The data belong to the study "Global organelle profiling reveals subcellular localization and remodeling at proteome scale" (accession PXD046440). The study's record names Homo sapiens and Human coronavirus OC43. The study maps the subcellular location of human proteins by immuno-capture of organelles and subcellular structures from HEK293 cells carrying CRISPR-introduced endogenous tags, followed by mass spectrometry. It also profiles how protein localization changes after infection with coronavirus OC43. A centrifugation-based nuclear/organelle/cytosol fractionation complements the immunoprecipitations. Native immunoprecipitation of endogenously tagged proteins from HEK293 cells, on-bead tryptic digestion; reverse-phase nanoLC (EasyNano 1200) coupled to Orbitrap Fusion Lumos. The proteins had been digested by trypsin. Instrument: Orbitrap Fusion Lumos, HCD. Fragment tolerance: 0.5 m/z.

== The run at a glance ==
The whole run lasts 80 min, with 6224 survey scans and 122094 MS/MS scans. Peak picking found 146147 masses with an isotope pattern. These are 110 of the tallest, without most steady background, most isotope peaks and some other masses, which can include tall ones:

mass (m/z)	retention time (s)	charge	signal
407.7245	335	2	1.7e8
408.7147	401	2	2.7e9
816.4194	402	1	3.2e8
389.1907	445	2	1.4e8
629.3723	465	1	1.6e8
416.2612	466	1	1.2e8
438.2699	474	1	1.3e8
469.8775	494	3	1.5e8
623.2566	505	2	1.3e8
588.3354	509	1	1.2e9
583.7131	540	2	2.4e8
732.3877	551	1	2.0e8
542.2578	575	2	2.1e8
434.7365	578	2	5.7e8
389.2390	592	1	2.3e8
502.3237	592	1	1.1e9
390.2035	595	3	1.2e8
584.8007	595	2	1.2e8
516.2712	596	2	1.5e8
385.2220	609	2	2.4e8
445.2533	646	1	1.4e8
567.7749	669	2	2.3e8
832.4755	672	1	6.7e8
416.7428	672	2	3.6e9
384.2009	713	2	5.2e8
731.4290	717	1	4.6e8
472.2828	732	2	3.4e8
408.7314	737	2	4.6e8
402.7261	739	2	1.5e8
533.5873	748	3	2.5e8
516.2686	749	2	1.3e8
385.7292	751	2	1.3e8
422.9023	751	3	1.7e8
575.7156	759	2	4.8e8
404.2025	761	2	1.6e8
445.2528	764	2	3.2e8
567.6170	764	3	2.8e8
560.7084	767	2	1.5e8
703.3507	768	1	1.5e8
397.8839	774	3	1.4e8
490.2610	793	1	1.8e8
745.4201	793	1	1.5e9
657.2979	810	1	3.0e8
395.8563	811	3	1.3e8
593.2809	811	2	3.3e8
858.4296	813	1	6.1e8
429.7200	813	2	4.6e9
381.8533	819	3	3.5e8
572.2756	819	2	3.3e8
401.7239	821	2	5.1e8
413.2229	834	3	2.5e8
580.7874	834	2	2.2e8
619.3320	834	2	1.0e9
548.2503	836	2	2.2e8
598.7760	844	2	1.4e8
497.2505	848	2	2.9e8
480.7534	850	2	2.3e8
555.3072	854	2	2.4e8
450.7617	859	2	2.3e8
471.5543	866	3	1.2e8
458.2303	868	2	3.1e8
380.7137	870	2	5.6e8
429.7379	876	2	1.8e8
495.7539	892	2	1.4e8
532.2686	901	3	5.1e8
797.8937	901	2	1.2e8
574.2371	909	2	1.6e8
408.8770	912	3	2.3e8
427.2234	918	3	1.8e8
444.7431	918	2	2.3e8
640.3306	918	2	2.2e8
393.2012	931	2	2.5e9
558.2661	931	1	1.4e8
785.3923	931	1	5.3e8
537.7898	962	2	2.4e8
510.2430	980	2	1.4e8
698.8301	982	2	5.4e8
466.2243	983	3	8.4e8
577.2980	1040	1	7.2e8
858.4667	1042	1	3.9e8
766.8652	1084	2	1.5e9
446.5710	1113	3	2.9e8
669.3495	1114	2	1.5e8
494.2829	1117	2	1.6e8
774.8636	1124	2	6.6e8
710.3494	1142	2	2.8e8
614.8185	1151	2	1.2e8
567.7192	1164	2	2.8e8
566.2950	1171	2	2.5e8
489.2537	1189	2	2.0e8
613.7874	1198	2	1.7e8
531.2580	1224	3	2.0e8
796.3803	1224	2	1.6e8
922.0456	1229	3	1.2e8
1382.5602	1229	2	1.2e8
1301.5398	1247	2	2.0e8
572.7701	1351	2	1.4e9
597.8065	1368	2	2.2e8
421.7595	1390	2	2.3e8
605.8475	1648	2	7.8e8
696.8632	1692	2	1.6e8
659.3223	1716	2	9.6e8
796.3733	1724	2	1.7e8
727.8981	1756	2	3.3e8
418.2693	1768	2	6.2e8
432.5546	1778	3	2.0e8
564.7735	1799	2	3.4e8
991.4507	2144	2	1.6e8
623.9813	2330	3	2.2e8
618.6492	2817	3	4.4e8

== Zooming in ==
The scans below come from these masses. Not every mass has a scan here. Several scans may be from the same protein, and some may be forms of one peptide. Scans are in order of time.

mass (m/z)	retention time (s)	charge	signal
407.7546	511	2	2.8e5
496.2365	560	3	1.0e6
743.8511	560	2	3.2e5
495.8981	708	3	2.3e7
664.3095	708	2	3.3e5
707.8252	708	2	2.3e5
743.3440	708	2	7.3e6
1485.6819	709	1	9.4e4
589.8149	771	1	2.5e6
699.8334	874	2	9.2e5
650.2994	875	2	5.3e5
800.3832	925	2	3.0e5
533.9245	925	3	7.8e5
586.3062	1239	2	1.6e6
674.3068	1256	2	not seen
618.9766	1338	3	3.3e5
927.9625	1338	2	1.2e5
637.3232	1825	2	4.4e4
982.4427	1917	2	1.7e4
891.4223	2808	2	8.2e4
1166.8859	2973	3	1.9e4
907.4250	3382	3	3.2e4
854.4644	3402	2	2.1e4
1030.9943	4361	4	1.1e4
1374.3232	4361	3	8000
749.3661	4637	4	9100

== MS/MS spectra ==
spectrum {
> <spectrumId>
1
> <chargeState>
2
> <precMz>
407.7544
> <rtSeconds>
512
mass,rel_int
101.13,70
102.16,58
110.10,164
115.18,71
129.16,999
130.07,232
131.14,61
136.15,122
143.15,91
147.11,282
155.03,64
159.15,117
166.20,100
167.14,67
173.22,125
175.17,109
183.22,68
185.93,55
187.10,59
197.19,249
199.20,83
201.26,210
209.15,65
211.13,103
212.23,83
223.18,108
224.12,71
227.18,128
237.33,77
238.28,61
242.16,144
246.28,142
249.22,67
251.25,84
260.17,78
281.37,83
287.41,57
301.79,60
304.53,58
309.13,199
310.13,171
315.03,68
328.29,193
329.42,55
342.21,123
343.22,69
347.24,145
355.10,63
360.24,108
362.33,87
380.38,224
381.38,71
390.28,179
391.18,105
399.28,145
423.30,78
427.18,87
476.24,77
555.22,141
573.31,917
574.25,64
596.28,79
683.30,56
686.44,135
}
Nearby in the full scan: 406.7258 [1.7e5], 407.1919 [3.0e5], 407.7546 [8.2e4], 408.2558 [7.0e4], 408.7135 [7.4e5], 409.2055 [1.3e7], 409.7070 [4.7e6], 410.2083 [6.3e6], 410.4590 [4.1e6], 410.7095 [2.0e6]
Annotated peaks:
- y1, 147.11
- y2, 246.28
- y3, 347.24
- y4, 476.24
- y5, 573.31
- y6, 686.44
- b2, 242.16
- y1-H2O, 129.16
- a1, 101.13
- y5 13C, 574.25
Sequence: KIPETVK - secure, 99%
From: Exocyst complex component 4 (EXOC4, Q96A65)

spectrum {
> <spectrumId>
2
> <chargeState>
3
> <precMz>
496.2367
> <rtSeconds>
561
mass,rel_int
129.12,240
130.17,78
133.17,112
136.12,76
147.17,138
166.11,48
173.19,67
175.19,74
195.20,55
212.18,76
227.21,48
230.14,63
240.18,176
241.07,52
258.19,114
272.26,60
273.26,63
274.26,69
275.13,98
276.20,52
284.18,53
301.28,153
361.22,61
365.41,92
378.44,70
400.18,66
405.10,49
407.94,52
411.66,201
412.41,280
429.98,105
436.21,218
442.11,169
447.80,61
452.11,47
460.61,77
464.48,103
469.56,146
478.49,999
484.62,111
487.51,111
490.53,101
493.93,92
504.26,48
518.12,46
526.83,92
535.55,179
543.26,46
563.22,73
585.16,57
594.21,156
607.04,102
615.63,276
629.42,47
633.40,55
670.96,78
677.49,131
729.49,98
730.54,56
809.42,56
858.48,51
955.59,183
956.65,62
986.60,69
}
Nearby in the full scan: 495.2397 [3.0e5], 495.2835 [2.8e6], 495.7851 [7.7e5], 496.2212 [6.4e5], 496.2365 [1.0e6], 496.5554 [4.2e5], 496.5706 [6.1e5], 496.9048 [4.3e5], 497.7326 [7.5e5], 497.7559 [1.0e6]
Annotated peaks:
- y1, 147.17
- y6, 729.49
- y6²⁺, 365.41
- y7, 858.48
- y7²⁺, 429.98
- y8, 955.59
- y8²⁺, 478.49
- y9²⁺, 535.55
- y10²⁺, 615.63
- b2, 258.19
- b5, 629.42
- y1-H2O, 129.12
- y8-H2O²⁺, 469.56
- b2-H2O, 240.18
- b3-H2O, 400.18
- a2, 230.14
- p-H2O³⁺, 490.53
- y6 13C, 730.54
- y8 13C, 956.65
Sequence: EQC[Carbamidomethyl]NPETRPVEK - secure, 99%
From: Zinc finger HIT domain-containing protein 3 (ZNHIT3, Q15649)

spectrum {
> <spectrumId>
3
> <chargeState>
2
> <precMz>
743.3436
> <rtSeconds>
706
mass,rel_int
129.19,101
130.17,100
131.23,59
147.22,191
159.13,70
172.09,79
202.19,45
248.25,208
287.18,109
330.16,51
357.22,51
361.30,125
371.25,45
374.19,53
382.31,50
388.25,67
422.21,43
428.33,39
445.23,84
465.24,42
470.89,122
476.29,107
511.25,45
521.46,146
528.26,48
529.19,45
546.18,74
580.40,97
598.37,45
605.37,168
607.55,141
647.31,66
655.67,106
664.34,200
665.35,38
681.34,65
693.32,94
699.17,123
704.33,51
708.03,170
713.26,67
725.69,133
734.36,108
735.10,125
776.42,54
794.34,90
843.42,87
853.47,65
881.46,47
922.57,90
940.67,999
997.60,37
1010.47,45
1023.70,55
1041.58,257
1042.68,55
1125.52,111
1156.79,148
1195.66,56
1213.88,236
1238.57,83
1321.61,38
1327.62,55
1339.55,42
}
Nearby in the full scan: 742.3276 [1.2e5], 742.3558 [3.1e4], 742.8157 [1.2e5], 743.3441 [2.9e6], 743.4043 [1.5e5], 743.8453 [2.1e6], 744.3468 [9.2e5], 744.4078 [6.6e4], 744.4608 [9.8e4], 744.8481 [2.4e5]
Annotated peaks:
- y1, 147.22
- y2, 248.25
- y3, 361.30
- y4, 476.29
- y5, 605.37
- y7, 843.42
- y7²⁺, 422.21
- y8, 940.67
- y8²⁺, 470.89
- y9, 1041.58
- y9²⁺, 521.46
- y10, 1156.79
- y11²⁺, 607.55
- y12, 1327.62
- y12²⁺, 664.34
- y13²⁺, 708.03
- b2, 159.13
- b4, 330.16
- b5, 445.23
- b6, 546.18
- b9, 881.46
- b10, 1010.47
- b11, 1125.52
- b12, 1238.57
- b13, 1339.55
- y1-H2O, 129.19
- y8-H2O, 922.57
- y9-H2O, 1023.70
- y11-H2O, 1195.66
- y11-H2O²⁺, 598.37
- b5-NH3, 428.33
- b6-H2O, 528.26
- b13-H2O, 1321.61
- a9, 853.47
- p-H2O²⁺, 734.36
- y9 13C, 1042.68
Sequence: ASNGDTPTHEDLTK - secure, 99%
From: Protein 4.1 (EPB41, P11171)

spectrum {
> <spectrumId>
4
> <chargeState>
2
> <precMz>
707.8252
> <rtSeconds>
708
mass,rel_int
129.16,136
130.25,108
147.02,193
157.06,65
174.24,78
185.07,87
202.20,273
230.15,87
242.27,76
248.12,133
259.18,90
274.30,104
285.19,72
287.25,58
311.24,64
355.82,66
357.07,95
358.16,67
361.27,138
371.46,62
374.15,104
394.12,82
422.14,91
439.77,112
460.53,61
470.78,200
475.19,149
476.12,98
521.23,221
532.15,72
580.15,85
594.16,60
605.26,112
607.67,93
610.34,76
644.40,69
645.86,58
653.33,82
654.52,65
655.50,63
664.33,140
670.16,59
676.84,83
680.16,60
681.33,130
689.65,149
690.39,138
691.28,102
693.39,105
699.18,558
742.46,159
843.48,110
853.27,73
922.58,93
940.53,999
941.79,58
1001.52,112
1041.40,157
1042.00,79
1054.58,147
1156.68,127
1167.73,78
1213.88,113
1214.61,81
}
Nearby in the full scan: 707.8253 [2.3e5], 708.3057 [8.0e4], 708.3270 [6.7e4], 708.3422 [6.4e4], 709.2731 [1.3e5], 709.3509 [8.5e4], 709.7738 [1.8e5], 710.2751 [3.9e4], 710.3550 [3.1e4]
Compared with scan 3, this peptide measures about 71.04 Da lighter. The two peak together, so the shorter may have broken off the longer in the ion source. The peaks in common include scan 3's y5, y7, y8, y9, y9²⁺, y10, y11²⁺ and y12²⁺. Moved by the same mass: scan 3's b4 to 259.18 (b3 here), b5 to 374.15 (b4 here), b6 to 475.19 (b5 here), b11 to 1054.58 (b10 here), b12 to 1167.73 (b11 here).
Annotated peaks:
- y1, 147.02
- y2, 248.12
- y3, 361.27
- y5, 605.26
- y6, 742.46
- y7, 843.48
- y8, 940.53
- y9, 1041.40
- y9²⁺, 521.23
- y10, 1156.68
- y11²⁺, 607.67
- y12²⁺, 664.33
- b2, 202.20
- b3, 259.18
- b4, 374.15
- b5, 475.19
- b10, 1054.58
- b11, 1167.73
- y1-H2O, 129.16
- y2-H2O, 230.15
- b2-NH3, 185.07
- b3-NH3, 242.27
- b4-NH3, 357.07
- a2, 174.24
- y8-H2O or b9-NH3, 922.58
- p-H2O²⁺, 699.18
Sequence: SNGDTPTHEDLTK - secure, 99%
From: Protein 4.1 (EPB41, P11171)

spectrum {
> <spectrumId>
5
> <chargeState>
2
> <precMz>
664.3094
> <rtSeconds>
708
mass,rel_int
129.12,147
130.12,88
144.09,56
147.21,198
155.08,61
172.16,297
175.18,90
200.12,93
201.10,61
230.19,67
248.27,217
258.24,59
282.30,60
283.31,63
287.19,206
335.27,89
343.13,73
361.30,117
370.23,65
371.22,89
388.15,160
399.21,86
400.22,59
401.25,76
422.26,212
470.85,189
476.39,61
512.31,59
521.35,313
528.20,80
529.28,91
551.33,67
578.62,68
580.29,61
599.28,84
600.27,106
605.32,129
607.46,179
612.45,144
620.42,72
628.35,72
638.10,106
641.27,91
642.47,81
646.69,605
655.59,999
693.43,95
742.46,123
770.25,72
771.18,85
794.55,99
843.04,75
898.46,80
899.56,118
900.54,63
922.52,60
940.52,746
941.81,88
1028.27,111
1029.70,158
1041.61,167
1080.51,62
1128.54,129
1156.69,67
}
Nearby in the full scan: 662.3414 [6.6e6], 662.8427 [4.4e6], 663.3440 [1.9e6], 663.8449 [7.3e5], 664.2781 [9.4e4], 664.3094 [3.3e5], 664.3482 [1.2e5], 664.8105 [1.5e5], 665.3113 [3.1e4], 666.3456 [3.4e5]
Against scan 4, this peptide measures about 87.03 Da lighter. The two peak together, so the shorter may have broken off the longer in the ion source. Shared peaks include that scan's y3, y5, y6, y8, y9, y9²⁺, y10 and y11²⁺. Shifted by that mass: scan 4's b3 to 172.16 (b2 here), b4 to 287.19 (b3 here), b5 to 388.15 (b4 here), b11 to 1080.51 (b10 here).
Annotated peaks:
- y1, 147.21
- y2, 248.27
- y3, 361.30
- y4, 476.39
- y5, 605.32
- y6, 742.46
- y7²⁺, 422.26
- y8, 940.52
- y8²⁺, 470.85
- y9, 1041.61
- y9²⁺, 521.35
- y10, 1156.69
- y11²⁺, 607.46
- b2, 172.16
- b3, 287.19
- b4, 388.15
- b10, 1080.51
- y1-H2O, 129.12
- y2-H2O, 230.19
- y8-H2O, 922.52
- y9-H2O²⁺, 512.31
- b2-NH3, 155.08
- b4-H2O, 370.23
- b4-NH3, 371.22
- a2, 144.09
- p-H2O²⁺, 655.59
Sequence: NGDTPTHEDLTK - secure, 99%
From: Protein 4.1 (EPB41, P11171)

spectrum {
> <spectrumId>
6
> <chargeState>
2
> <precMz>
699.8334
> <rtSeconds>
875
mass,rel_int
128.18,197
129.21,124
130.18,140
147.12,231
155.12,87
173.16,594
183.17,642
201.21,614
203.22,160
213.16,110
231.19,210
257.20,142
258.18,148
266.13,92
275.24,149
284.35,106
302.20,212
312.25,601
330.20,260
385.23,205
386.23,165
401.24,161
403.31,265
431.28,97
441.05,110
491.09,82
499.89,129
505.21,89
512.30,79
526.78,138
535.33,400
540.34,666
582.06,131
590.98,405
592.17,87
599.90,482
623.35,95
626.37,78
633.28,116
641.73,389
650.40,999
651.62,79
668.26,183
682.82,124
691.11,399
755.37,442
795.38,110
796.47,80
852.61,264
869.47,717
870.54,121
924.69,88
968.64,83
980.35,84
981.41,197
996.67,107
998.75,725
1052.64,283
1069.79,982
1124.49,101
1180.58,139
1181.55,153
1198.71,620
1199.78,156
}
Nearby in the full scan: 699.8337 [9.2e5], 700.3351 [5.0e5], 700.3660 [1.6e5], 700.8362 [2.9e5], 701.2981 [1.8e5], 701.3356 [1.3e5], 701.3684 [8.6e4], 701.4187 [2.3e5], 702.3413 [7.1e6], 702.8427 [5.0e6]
Annotated peaks:
- y1, 147.12
- y2, 275.24
- y3, 403.31
- y4, 540.34
- y5, 668.26
- y6, 755.37
- y7, 869.47
- y8²⁺, 499.89
- y9²⁺, 535.33
- y10, 1198.71
- y10²⁺, 599.90
- b2, 201.21
- b3, 330.20
- b4, 401.24
- b10, 1124.49
- y1-NH3, 130.18
- y2-H2O, 257.20
- y2-NH3, 258.18
- y3-H2O, 385.23
- y10-H2O, 1180.58
- y10-NH3, 1181.55
- b2-H2O, 183.17
- b3-H2O, 312.25
- b5-H2O, 512.30
- b6-H2O, 626.37
- a2, 173.16
- a3, 302.20
- y5-H2O or y11²⁺, 650.40
- p-H2O²⁺, 691.11
- y7 13C, 870.54
- y10 13C, 1199.78
Sequence: VTEAENSQHQQK - secure, 99%
From: Protein 4.1 (EPB41, P11171)

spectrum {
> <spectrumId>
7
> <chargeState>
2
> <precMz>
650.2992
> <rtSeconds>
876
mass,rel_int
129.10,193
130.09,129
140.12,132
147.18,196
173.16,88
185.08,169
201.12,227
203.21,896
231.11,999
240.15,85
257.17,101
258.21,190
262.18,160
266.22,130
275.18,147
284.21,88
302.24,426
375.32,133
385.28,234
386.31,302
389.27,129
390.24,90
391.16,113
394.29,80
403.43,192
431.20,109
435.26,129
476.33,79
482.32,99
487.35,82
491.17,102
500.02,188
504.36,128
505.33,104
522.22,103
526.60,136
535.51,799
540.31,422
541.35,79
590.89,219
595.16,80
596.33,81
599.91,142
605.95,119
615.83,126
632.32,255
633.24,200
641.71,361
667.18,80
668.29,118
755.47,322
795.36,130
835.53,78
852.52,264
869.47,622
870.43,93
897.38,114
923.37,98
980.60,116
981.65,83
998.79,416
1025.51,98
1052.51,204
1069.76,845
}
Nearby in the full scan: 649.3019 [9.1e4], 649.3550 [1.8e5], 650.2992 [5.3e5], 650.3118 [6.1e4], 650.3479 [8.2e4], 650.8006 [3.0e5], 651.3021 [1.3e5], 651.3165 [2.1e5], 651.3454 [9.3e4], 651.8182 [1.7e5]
Against scan 6, the neutral mass is about 99.07 Da lighter. The two peak together, so the shorter may have broken off the longer in the ion source. Recurring here: scan 6's y3, y4, y5, y6, y7, y8²⁺, y9²⁺ and y10²⁺. Shifted by that mass: scan 6's b3 to 231.11 (b2 here), b4 to 302.24 (b3 here), b10 to 1025.51 (b9 here).
Annotated peaks:
- y1, 147.18
- y2, 275.18
- y3, 403.43
- y4, 540.31
- y5, 668.29
- y6, 755.47
- y7, 869.47
- y7²⁺, 435.26
- y8²⁺, 500.02
- y9, 1069.76
- y9²⁺, 535.51
- y10²⁺, 599.91
- b2, 231.11
- b3, 302.24
- b4, 431.20
- b6, 632.32
- b8, 897.38
- b9, 1025.51
- y2-H2O, 257.17
- y2-NH3, 258.21
- y3-H2O, 385.28
- y3-NH3, 386.31
- y9-NH3, 1052.51
- b3-H2O, 284.21
- a2, 203.21
- p-H2O²⁺, 641.71
- y4 13C, 541.35
- y7 13C, 870.43
Sequence: TEAENSQHQQK - secure, 99%
From: Protein 4.1 (EPB41, P11171)

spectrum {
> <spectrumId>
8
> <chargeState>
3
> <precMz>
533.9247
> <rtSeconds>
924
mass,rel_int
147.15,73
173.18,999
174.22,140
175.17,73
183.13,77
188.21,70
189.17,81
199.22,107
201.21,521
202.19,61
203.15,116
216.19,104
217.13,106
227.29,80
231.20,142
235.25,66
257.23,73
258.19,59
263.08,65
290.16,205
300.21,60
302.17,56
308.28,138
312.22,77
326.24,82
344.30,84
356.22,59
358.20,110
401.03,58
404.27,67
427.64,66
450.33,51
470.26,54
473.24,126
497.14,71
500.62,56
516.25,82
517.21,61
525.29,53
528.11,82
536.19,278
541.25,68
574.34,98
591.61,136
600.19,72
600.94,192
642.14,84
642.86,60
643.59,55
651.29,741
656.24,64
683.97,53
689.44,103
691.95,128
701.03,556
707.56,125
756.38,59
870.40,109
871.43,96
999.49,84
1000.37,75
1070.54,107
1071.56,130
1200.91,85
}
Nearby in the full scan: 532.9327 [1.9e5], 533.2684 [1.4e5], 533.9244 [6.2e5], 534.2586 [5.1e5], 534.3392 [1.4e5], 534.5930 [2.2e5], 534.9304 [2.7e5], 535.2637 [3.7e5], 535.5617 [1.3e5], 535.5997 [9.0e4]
Compared with scan 6, the neutral mass is about 201.10 Da heavier. The peaks in common include that scan's y1 and y10²⁺. Shifted by that mass: that scan's y7 to 1070.54 (y9 here).
Annotated peaks:
- y1, 147.15
- y3, 404.27
- y4, 541.25
- y6, 756.38
- y7, 870.40
- y8, 999.49
- y9, 1070.54
- y9²⁺, 536.19
- y10²⁺, 600.19
- b2, 201.21
- b3, 300.21
- y2-H2O, 257.23
- b2-H2O, 183.13
- a2, 173.18
- y11²⁺ or y5-H2O, 651.29
- p-H2O³⁺, 528.11
Sequence: SLVTEAENSQHQ[Deamidated]QK - favoured, 65%; alternatively SLVTEAENSQHQQ[Deamidated]K - outside chance, 30%
From: Protein 4.1 (EPB41, P11171)

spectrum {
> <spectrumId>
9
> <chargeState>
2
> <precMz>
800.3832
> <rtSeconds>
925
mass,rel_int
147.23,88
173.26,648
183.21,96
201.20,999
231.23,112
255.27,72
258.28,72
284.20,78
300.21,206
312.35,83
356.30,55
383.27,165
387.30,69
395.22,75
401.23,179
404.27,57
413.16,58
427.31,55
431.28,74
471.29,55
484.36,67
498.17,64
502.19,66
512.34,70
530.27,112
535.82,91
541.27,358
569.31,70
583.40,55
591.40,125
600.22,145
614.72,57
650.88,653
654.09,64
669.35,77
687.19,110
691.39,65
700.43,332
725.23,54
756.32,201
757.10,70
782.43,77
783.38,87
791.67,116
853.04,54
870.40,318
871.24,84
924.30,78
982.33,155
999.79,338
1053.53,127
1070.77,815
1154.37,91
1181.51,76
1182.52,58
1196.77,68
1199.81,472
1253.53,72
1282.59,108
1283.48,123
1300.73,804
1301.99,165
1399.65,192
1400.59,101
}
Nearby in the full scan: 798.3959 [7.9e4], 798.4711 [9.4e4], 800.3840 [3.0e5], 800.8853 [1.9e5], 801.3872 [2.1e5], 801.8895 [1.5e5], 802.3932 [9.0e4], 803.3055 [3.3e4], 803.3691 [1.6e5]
Relative to scan 6, the neutral mass is about 201.10 Da heavier. Recurring here: that scan's y1, y9²⁺ and y10²⁺. Moved by the same mass: that scan's y10 to 1399.65 (y12 here).
Annotated peaks:
- y1, 147.23
- y3, 404.27
- y4, 541.27
- y5, 669.35
- y6, 756.32
- y7, 870.40
- y9²⁺, 535.82
- y10²⁺, 600.22
- y11, 1300.73
- y11²⁺, 650.88
- y12, 1399.65
- y12²⁺, 700.43
- b2, 201.20
- b3, 300.21
- b4, 401.23
- b5, 530.27
- y2-H2O, 258.28
- y3-NH3, 387.30
- y9-NH3, 1053.53
- y10-H2O, 1181.51
- y10-H2O²⁺, 591.40
- y11-H2O, 1282.59
- y11-NH3, 1283.48
- y12-H2O²⁺, 691.39
- b2-H2O, 183.21
- b4-H2O, 383.27
- b5-H2O, 512.34
- b6-H2O, 583.40
- a2, 173.26
- a5, 502.19
- p-H2O²⁺, 791.67
- y7 13C, 871.24
- y12 13C, 1400.59
Sequence: SLVTEAENSQHQQ[Deamidated]K - favoured, 80%; alternatively SLVTEAENSQHQ[Deamidated]QK - outside chance, 20%
From: Protein 4.1 (EPB41, P11171)

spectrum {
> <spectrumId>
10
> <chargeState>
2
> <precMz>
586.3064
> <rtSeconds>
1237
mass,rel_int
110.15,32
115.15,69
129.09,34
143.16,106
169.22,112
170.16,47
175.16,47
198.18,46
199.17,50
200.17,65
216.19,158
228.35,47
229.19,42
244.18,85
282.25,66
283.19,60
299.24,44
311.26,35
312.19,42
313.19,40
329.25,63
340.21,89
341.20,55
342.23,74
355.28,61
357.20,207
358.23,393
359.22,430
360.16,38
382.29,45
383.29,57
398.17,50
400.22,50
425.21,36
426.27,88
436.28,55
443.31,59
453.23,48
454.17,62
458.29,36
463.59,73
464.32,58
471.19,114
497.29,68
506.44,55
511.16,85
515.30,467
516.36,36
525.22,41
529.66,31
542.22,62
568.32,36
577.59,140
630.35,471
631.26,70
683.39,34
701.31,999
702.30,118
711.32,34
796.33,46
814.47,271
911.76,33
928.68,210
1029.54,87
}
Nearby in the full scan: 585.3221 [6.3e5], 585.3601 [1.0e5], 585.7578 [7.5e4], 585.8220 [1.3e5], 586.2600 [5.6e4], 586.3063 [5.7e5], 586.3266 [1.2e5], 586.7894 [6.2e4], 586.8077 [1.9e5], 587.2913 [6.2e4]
Annotated peaks:
- y3, 358.23
- y4, 471.19
- b2, 169.22
- b4, 355.28
- b5, 426.27
- b7, 701.31
- b8, 814.47
- y1-H2O, 129.09
- y2-NH3, 244.18
- y3-H2O, 340.21
- y4-H2O, 453.23
- b7-H2O, 683.39
- a3, 198.18
- p-H2O²⁺, 577.59
- b7 13C, 702.30
Sequence: APGEAQFIPNK - outside chance, 30%; alternatively AAAATAAEGVPSR - outside chance, 5%
From: Transformation/transcription domain-associated protein (TRRAP, Q9Y4A5), if the peptide is right

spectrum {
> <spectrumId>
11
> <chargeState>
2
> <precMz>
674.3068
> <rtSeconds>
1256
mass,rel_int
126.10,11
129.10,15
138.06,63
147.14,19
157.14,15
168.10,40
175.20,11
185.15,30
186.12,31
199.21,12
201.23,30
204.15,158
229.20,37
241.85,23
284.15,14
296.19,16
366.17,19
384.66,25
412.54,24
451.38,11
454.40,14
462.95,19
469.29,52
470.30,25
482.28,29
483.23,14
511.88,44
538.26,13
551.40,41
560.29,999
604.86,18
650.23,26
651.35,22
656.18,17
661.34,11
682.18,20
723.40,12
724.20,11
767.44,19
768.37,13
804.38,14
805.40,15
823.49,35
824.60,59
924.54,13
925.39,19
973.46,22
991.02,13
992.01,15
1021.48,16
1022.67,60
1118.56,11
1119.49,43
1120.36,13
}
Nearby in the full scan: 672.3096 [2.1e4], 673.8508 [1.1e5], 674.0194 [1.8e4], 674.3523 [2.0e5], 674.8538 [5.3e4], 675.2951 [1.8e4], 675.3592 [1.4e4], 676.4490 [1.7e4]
Annotated peaks:
- y6 or b5, 560.29
Sequence: GLNQM[Oxidation]NNGNGANK - outside chance, 35%; alternatively LDPNPEYWEGK - outside chance, 30%
From: Adenomatous polyposis coli protein (APC, P25054), if the peptide is right

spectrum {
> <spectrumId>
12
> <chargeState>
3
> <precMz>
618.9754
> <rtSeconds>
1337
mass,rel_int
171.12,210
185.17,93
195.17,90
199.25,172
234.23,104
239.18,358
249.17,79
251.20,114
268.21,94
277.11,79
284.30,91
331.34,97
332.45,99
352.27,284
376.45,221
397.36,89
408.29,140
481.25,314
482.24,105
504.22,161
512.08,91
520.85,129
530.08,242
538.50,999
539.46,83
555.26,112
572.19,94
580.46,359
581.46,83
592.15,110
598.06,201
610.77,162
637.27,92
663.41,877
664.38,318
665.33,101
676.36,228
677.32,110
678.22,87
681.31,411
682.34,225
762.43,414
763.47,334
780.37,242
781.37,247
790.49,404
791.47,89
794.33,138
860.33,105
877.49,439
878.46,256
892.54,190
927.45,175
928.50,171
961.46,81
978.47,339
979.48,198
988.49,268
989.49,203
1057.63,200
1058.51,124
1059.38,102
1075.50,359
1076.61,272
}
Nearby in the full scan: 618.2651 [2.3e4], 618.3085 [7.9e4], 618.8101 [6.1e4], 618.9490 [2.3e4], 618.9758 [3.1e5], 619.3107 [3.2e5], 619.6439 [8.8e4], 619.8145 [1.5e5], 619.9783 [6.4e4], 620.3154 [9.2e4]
Annotated peaks:
- y4, 504.22
- y6, 676.36
- y7, 790.49
- y10, 1075.50
- y10²⁺, 538.50
- b2, 239.18
- b3, 352.27
- b4, 481.25
- b5, 580.46
- b6, 681.31
- b7, 780.37
- b6-H2O, 663.41
- b7-H2O, 762.43
- y9 or b9, 978.47
- b4 13C, 482.24
- b5 13C, 581.46
- b6-H2O 13C, 664.38
- y6 13C, 677.32
- b6 13C, 682.34
- y7 13C, 791.47
- y10 13C, 1076.61
Sequence: THIEVTVPTSNGDQTQK - secure, 99%
From: Protein 4.1 (EPB41, P11171)

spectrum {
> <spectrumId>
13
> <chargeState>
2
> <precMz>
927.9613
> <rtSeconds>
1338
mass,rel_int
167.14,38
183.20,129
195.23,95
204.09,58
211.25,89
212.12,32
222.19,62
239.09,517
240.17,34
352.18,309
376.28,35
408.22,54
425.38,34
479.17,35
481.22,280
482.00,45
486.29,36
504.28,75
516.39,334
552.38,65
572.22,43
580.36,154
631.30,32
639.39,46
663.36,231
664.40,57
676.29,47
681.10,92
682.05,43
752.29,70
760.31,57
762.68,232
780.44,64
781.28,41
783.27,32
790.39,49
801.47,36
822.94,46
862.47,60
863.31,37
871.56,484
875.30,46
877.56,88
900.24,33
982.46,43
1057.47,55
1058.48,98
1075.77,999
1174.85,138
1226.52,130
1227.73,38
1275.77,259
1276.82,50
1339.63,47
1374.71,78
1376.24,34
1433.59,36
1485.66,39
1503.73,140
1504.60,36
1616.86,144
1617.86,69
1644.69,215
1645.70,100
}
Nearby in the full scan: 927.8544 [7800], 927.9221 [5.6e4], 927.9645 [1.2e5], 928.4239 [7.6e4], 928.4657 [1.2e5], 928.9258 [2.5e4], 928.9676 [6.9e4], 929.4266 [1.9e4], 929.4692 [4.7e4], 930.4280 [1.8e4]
The same neutral mass as scan 12, in a different charge state and at about the same time. The peaks in common include that scan's b4, b5, b6, b7, y4, y6, y7 and y10.
Annotated peaks:
- y3, 376.28
- y4, 504.28
- y6, 676.29
- y7, 790.39
- y10, 1075.77
- y11, 1174.85
- y12, 1275.77
- y13, 1374.71
- y14, 1503.73
- y15, 1616.86
- b2, 239.09
- b3, 352.18
- b4, 481.22
- b5, 580.36
- b6, 681.10
- b7, 780.44
- y4-H2O, 486.29
- y10-H2O, 1057.47
- y10-NH3, 1058.48
- y14-H2O, 1485.66
- b6-H2O, 663.36
- b7-H2O, 762.68
- a2, 211.25
- a5, 552.38
- b8 or y8, 877.56
- b6-H2O 13C, 664.40
- b6 13C, 682.05
- b7 13C, 781.28
- y12 13C, 1276.82
- y14 13C, 1504.60
- y15 13C, 1617.86
Sequence: THIEVTVPTSNGDQTQK - secure, 99%
From: Protein 4.1 (EPB41, P11171)

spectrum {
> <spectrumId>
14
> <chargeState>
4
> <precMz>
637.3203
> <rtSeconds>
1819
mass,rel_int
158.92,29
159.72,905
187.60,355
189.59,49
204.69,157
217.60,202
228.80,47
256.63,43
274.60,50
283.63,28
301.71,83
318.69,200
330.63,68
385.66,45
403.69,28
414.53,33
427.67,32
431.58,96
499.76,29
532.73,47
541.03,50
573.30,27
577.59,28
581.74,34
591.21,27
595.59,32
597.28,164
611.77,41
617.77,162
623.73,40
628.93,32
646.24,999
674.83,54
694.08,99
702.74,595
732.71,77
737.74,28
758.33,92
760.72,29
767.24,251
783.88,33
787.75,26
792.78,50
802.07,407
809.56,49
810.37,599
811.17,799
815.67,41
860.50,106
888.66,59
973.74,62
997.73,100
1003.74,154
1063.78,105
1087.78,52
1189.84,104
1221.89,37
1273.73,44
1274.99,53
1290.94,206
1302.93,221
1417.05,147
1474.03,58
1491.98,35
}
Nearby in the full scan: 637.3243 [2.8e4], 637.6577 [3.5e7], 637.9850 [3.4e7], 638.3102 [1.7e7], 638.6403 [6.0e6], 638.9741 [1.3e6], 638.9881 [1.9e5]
Annotated peaks: no assignments
Sequence: unidentified

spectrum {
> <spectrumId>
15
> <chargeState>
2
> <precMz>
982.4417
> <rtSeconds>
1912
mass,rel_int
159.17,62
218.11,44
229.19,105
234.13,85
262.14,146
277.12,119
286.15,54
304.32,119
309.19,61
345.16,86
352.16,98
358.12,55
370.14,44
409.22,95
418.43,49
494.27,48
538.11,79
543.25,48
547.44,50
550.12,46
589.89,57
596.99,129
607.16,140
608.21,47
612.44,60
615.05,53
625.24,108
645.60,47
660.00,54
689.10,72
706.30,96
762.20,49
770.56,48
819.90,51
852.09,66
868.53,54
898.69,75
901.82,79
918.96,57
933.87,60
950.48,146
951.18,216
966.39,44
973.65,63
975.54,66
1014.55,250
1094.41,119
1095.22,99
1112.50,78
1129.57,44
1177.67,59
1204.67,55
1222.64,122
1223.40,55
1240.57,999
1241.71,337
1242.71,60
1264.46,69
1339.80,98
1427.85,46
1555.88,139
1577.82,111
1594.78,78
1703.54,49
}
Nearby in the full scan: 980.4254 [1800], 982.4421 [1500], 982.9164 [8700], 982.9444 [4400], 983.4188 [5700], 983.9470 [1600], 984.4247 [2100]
Annotated peaks:
- y8, 1014.55
- y10, 1240.57
- y11, 1339.80
- y13, 1555.88
- b3, 409.22
- b4, 538.11
- b5, 625.24
- b8, 950.48
- y10-H2O, 1222.64
- b5-H2O, 607.16
- b6-H2O, 706.30
- a2, 234.13
- y2 or b2, 262.14
- p-H2O²⁺, 973.65
- immonium W, 159.17
- y10 13C, 1241.71
Sequence: NFM[Oxidation]ESVPEPRPSEWDK - probable, 90%
From: Protein 4.1 (EPB41, P11171)

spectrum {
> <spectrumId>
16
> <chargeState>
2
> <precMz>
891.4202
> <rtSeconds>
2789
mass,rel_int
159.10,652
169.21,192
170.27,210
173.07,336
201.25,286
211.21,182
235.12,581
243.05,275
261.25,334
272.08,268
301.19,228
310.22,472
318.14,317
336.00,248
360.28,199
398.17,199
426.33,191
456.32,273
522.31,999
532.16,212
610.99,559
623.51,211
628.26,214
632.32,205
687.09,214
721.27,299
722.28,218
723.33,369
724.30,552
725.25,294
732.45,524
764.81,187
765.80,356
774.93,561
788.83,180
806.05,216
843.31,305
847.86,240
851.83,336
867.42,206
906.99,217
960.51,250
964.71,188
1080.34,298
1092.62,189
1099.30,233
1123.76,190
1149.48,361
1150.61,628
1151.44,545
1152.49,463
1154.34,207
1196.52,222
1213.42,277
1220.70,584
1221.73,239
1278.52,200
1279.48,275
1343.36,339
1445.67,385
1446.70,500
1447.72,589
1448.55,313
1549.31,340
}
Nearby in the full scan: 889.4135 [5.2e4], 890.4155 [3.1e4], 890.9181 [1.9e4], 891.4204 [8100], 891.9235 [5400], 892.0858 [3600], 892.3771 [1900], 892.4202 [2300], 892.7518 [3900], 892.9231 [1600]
Annotated peaks:
- y8, 964.71
- y10, 1150.61
- y11, 1278.52
- y13, 1446.70
- y13²⁺, 724.30
- y15²⁺, 847.86
- b2, 235.12
- b3, 336.00
- b6, 632.32
- y2-NH3, 201.25
- b3-H2O, 318.14
- y10 13C, 1151.44
Sequence: SM[Oxidation]TPAQADLEFLEN[Deamidated]AK - favoured, 80%; alternatively SM[Oxidation]TPAQADLEFLENAK selected as M+1 - outside chance, 5%
From: Protein 4.1 (EPB41, P11171)

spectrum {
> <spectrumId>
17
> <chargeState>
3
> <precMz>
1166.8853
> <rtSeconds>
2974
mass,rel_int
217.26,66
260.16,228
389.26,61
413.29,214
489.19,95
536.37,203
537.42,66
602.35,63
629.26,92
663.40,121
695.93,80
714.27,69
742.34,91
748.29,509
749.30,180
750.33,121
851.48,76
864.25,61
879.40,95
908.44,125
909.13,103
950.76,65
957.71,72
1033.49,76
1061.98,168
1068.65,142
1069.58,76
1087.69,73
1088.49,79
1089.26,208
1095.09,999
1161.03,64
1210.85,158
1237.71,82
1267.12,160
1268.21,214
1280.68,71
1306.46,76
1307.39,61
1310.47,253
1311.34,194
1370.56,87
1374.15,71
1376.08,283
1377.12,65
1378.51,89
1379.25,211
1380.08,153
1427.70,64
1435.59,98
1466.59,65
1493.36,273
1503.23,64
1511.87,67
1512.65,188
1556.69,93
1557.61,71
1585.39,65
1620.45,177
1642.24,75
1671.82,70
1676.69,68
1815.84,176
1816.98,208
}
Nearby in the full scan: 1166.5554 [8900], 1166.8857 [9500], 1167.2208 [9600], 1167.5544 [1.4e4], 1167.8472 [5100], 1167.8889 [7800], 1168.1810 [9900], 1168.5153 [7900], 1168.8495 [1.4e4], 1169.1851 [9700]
Annotated peaks:
- y2, 260.16
- y3, 389.26
- y4, 536.37
- y6, 748.29
- y11²⁺, 695.93
- y15, 1815.84
- y15²⁺, 908.44
- y18²⁺, 1088.49
- y21²⁺, 1210.85
- y22²⁺, 1267.12
- y23²⁺, 1310.47
- y24²⁺, 1379.25
- y25³⁺, 957.71
- y26²⁺, 1493.36
- y27³⁺, 1033.49
- y29²⁺, 1642.24
- y29³⁺, 1095.09
- b2, 217.26
- b6, 629.26
- b7, 742.34
- b8, 879.40
- b25²⁺, 1376.08
- b29²⁺, 1620.45
- b30²⁺, 1676.69
- b13-H2O, 1306.46
- a7, 714.27
- y24-NH3²⁺ or y24-H2O²⁺, 1370.56
- b14-H2O or y25²⁺, 1435.59
- p-H2O³⁺, 1161.03
- y4 13C, 537.42
- y6 13C, 749.30
- b13-H2O 13C, 1307.39
- y15 13C, 1816.98
Sequence: TDPSLDLHSLSSAETQ[Deamidated]PAQEELREDPDFEIK - favoured, 70%; alternatively TDPSLDLHSLSSAETQPAQ[Deamidated]EELREDPDFEIK - outside chance, 15%
From: Protein 4.1 (EPB41, P11171)

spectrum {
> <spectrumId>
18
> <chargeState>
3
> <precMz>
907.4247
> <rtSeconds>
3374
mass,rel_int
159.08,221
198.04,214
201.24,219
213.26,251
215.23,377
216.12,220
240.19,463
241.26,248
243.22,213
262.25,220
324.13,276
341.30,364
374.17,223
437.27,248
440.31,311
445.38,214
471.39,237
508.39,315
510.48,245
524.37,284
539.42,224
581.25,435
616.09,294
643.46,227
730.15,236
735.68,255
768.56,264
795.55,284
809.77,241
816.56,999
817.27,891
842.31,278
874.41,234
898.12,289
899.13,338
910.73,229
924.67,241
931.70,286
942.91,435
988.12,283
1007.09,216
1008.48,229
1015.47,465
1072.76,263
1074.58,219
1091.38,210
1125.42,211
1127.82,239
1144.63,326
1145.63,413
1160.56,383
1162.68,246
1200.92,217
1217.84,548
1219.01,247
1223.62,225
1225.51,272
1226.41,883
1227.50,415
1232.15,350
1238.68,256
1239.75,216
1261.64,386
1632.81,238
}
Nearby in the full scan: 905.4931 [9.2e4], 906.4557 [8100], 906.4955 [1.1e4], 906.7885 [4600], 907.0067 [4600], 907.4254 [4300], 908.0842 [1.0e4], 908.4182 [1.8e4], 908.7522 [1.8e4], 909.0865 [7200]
Annotated peaks:
- y7²⁺, 440.31
- y8, 1008.48
- y9, 1145.63
- y12²⁺, 768.56
- y13, 1632.81
- y13²⁺, 816.56
- y14²⁺, 874.41
- y15²⁺, 931.70
- y16²⁺, 988.12
- b2, 243.22
- b7-NH3, 842.31
- a2, 215.23
Sequence: EIENM[Oxidation]ILNDPDFQHEDLN[Deamidated]FLTR - outside chance, 35%; alternatively EIENM[Oxidation]ILNDPDFQHEDLNFLTR[Deamidated] - outside chance, 25%
From: Peroxisomal acyl-coenzyme A oxidase 1 (ACOX1, Q15067), if the peptide is right

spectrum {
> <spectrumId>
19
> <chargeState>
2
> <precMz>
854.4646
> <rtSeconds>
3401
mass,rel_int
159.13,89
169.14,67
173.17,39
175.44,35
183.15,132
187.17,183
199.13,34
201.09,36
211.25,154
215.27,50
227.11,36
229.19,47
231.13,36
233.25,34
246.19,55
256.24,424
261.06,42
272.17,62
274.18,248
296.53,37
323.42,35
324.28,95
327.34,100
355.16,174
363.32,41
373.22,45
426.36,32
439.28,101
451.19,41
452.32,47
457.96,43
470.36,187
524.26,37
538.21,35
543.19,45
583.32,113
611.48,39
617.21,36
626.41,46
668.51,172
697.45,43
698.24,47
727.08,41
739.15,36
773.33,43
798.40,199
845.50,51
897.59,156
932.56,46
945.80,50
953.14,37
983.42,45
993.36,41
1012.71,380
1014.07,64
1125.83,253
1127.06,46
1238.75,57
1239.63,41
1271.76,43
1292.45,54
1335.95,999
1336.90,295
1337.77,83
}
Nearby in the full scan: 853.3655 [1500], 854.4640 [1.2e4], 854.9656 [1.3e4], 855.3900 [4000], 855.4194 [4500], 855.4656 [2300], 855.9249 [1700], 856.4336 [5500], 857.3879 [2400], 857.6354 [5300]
Annotated peaks:
- y2, 272.17
- y6, 697.45
- y7, 798.40
- y8, 897.59
- y9, 1012.71
- y12, 1335.95
- b2, 187.17
- b3, 274.18
- b2-H2O, 169.14
- b3-H2O, 256.24
- b4-H2O, 355.16
- a2, 159.13
- a3, 246.19
- y4 or b5, 470.36
- b6 or y5, 583.32
- a7 or y12²⁺, 668.51
- y10 or b11, 1125.83
- p-H2O²⁺, 845.50
- y12 13C, 1336.90
Sequence: DASVPLIDVTNLPTPR - secure, 99%
From: Exocyst complex component 4 (EXOC4, Q96A65)

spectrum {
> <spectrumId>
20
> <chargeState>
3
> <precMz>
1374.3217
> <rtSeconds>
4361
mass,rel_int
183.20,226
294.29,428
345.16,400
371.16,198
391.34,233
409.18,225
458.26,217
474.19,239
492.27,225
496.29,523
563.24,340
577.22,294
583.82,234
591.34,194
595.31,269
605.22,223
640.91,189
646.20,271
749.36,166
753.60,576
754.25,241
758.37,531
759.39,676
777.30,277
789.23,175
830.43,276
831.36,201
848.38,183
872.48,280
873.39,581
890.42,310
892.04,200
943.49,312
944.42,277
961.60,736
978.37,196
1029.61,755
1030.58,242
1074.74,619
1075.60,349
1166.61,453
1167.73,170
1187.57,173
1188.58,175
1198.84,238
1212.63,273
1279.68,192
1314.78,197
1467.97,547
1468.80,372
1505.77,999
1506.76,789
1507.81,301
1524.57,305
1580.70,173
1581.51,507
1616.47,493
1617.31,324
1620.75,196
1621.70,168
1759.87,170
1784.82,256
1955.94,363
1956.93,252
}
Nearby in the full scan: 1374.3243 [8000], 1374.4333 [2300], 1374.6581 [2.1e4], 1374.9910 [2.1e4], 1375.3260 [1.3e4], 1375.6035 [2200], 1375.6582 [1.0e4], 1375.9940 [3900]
Annotated peaks:
- y2, 294.29
- y3, 409.18
- y4, 496.29
- y5, 595.31
- y6, 758.37
- y7, 873.39
- y9, 1029.61
- y10, 1166.61
- y10²⁺, 583.82
- y11, 1279.68
- y13, 1505.77
- y13²⁺, 753.60
- y14, 1620.75
- y17, 1955.94
- y17²⁺, 978.37
- y26²⁺, 1467.97
- y27²⁺, 1524.57
- y28²⁺, 1580.70
- y29²⁺, 1616.47
- b3, 371.16
- b4, 458.26
- b5, 605.22
- b7, 777.30
- b8, 890.42
- b9, 961.60
- b11, 1187.57
- y3-H2O, 391.34
- b7-H2O, 759.39
- b8-H2O, 872.48
- b9-H2O, 943.49
- a2, 183.20
- a7, 749.36
- y5-H2O or a5, 577.22
- b10 or b20-H2O²⁺, 1074.74
- y9 13C, 1030.58
- y10 13C, 1167.73
- y13 13C, 1506.76
- y14 13C, 1621.70
- y17 13C, 1956.93
Sequence: LPC[Carbamidomethyl]SFATLALLGSYTIQSELGDYDPELHGVDYVSDFK - secure, 99%
From: Protein 4.1 (EPB41, P11171)

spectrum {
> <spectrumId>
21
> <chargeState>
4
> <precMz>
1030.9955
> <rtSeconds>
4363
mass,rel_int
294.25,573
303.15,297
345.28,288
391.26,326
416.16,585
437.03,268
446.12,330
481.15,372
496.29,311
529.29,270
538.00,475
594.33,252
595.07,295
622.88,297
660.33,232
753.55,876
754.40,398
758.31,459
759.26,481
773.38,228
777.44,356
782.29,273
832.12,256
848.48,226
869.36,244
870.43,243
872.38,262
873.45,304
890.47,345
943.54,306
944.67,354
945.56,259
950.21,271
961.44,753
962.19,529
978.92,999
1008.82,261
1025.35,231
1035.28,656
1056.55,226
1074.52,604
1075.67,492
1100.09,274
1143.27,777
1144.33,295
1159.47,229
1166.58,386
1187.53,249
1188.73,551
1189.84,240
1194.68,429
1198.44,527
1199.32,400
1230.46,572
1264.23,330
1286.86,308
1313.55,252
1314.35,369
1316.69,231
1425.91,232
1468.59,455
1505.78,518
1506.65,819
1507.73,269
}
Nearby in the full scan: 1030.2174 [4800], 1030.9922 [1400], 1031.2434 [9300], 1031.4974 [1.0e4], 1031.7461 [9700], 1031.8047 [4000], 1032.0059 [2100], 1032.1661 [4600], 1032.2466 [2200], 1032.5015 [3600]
Same neutral mass as scan 20, at another charge and at about the same time. Shared peaks include that scan's b11, y2, y4, y6, y7, y10, y13 and y13²⁺.
Annotated peaks:
- y2, 294.25
- y4, 496.29
- y6, 758.31
- y7, 873.45
- y10, 1166.58
- y13, 1505.78
- y13²⁺, 753.55
- y16²⁺, 950.21
- y18²⁺, 1035.28
- y20²⁺, 1143.27
- y23²⁺, 1314.35
- b5²⁺, 303.15
- b7, 777.44
- b8, 890.47
- b9, 961.44
- b10, 1074.52
- b11, 1187.53
- b11²⁺, 594.33
- b12²⁺, 622.88
- b8-H2O, 872.38
- b10-H2O, 1056.55
- y26³⁺ or y17²⁺, 978.92
- b10 13C, 1075.67
Sequence: LPC[Carbamidomethyl]SFATLALLGSYTIQSELGDYDPELHGVDYVSDFK - probable, 90%
From: Protein 4.1 (EPB41, P11171)

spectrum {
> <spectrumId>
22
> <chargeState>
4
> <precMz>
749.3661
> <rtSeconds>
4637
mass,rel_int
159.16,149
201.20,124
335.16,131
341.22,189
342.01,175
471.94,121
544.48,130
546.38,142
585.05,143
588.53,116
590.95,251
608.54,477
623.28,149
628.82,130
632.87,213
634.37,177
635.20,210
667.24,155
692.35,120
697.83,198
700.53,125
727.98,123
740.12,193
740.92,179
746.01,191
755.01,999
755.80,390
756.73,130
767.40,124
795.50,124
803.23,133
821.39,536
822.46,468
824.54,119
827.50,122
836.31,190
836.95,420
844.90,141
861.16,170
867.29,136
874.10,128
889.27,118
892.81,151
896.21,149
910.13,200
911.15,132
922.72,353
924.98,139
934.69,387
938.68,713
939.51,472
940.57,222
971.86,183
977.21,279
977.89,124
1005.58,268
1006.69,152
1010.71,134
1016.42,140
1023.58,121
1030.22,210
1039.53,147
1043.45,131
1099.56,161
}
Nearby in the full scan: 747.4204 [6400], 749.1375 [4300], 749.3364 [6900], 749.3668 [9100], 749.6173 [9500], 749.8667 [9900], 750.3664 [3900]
Annotated peaks:
- y3, 335.16
- y6, 635.20
- y7, 821.39
- y8, 934.69
- y9, 1005.58
- y11²⁺, 588.53
- y18²⁺, 1043.45
- b6, 795.50
- b10²⁺, 632.87
- b12²⁺, 755.01
- b13²⁺, 836.31
- b14²⁺, 910.13
- b15²⁺, 938.68
- b12-H2O²⁺, 746.01
- immonium W, 159.16
- y9 13C, 1006.69
Sequence: RVC[Carbamidomethyl]EHLNLLEEDYFGLAIWDNATSK selected as M+1 - probable, 85%; alternatively RVC[Carbamidomethyl]EHLN[Deamidated]LLEEDYFGLAIWDNATSK - outside chance, 15%
From: Protein 4.1 (EPB41, P11171)

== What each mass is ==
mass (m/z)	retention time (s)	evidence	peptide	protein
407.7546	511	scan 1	KIPETVK	EXOC4
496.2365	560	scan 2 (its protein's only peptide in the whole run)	EQC[Carbamidomethyl]NPETRPVEK	ZNHIT3 (rests on one peptide)
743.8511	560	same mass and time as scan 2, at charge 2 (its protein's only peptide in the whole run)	EQC[Carbamidomethyl]NPETRPVEK	ZNHIT3 (rests on one peptide)
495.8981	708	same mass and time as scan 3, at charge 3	ASNGDTPTHEDLTK	EPB41
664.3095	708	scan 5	NGDTPTHEDLTK	EPB41
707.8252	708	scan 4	SNGDTPTHEDLTK	EPB41
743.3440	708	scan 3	ASNGDTPTHEDLTK	EPB41
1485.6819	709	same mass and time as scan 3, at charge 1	ASNGDTPTHEDLTK	EPB41
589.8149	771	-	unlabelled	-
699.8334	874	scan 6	VTEAENSQHQQK	EPB41
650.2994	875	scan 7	TEAENSQHQQK	EPB41
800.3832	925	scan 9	SLVTEAENSQHQQ[Deamidated]K (site uncertain)	EPB41
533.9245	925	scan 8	SLVTEAENSQHQ[Deamidated]QK (site uncertain)	EPB41
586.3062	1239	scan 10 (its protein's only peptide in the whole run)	APGEAQFIPNK (only a guess)	TRRAP, if the peptide is right (rests on one peptide)
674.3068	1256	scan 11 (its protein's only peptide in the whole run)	GLNQM[Oxidation]NNGNGANK (only a guess)	APC, if the peptide is right (rests on one peptide)
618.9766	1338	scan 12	THIEVTVPTSNGDQTQK	EPB41
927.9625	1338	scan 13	THIEVTVPTSNGDQTQK	EPB41
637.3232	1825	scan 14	unlabelled	-
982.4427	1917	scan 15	NFM[Oxidation]ESVPEPRPSEWDK	EPB41
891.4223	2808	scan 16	SM[Oxidation]TPAQADLEFLEN[Deamidated]AK (uncertain)	EPB41
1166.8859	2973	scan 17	TDPSLDLHSLSSAETQ[Deamidated]PAQEELREDPDFEIK (site uncertain)	EPB41
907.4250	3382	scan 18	EIENM[Oxidation]ILNDPDFQHEDLN[Deamidated]FLTR (only a guess)	ACOX1, if the peptide is right
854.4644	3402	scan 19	DASVPLIDVTNLPTPR	EXOC4
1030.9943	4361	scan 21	LPC[Carbamidomethyl]SFATLALLGSYTIQSELGDYDPELHGVDYVSDFK	EPB41
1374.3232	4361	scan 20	LPC[Carbamidomethyl]SFATLALLGSYTIQSELGDYDPELHGVDYVSDFK	EPB41
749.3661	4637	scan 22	RVC[Carbamidomethyl]EHLNLLEEDYFGLAIWDNATSK selected as M+1	EPB41

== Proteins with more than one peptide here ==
- Scans 1 and 19: 2 peptides of Exocyst complex component 4 (EXOC4, Q96A65). These scans cover residues 224-239 and 291-297 of its 974 residues.
- Scans 3, 4, 5, 6, 7, 8, 9, 12, 13, 15, 16, 17, 20, 21 and 22: 12 peptides of Protein 4.1 (EPB41, P11171). These scans cover residues 6-19, 55-68, 141-171, 238-262, 318-354, 376-391, 619-635 and 691-706 of its 864 residues.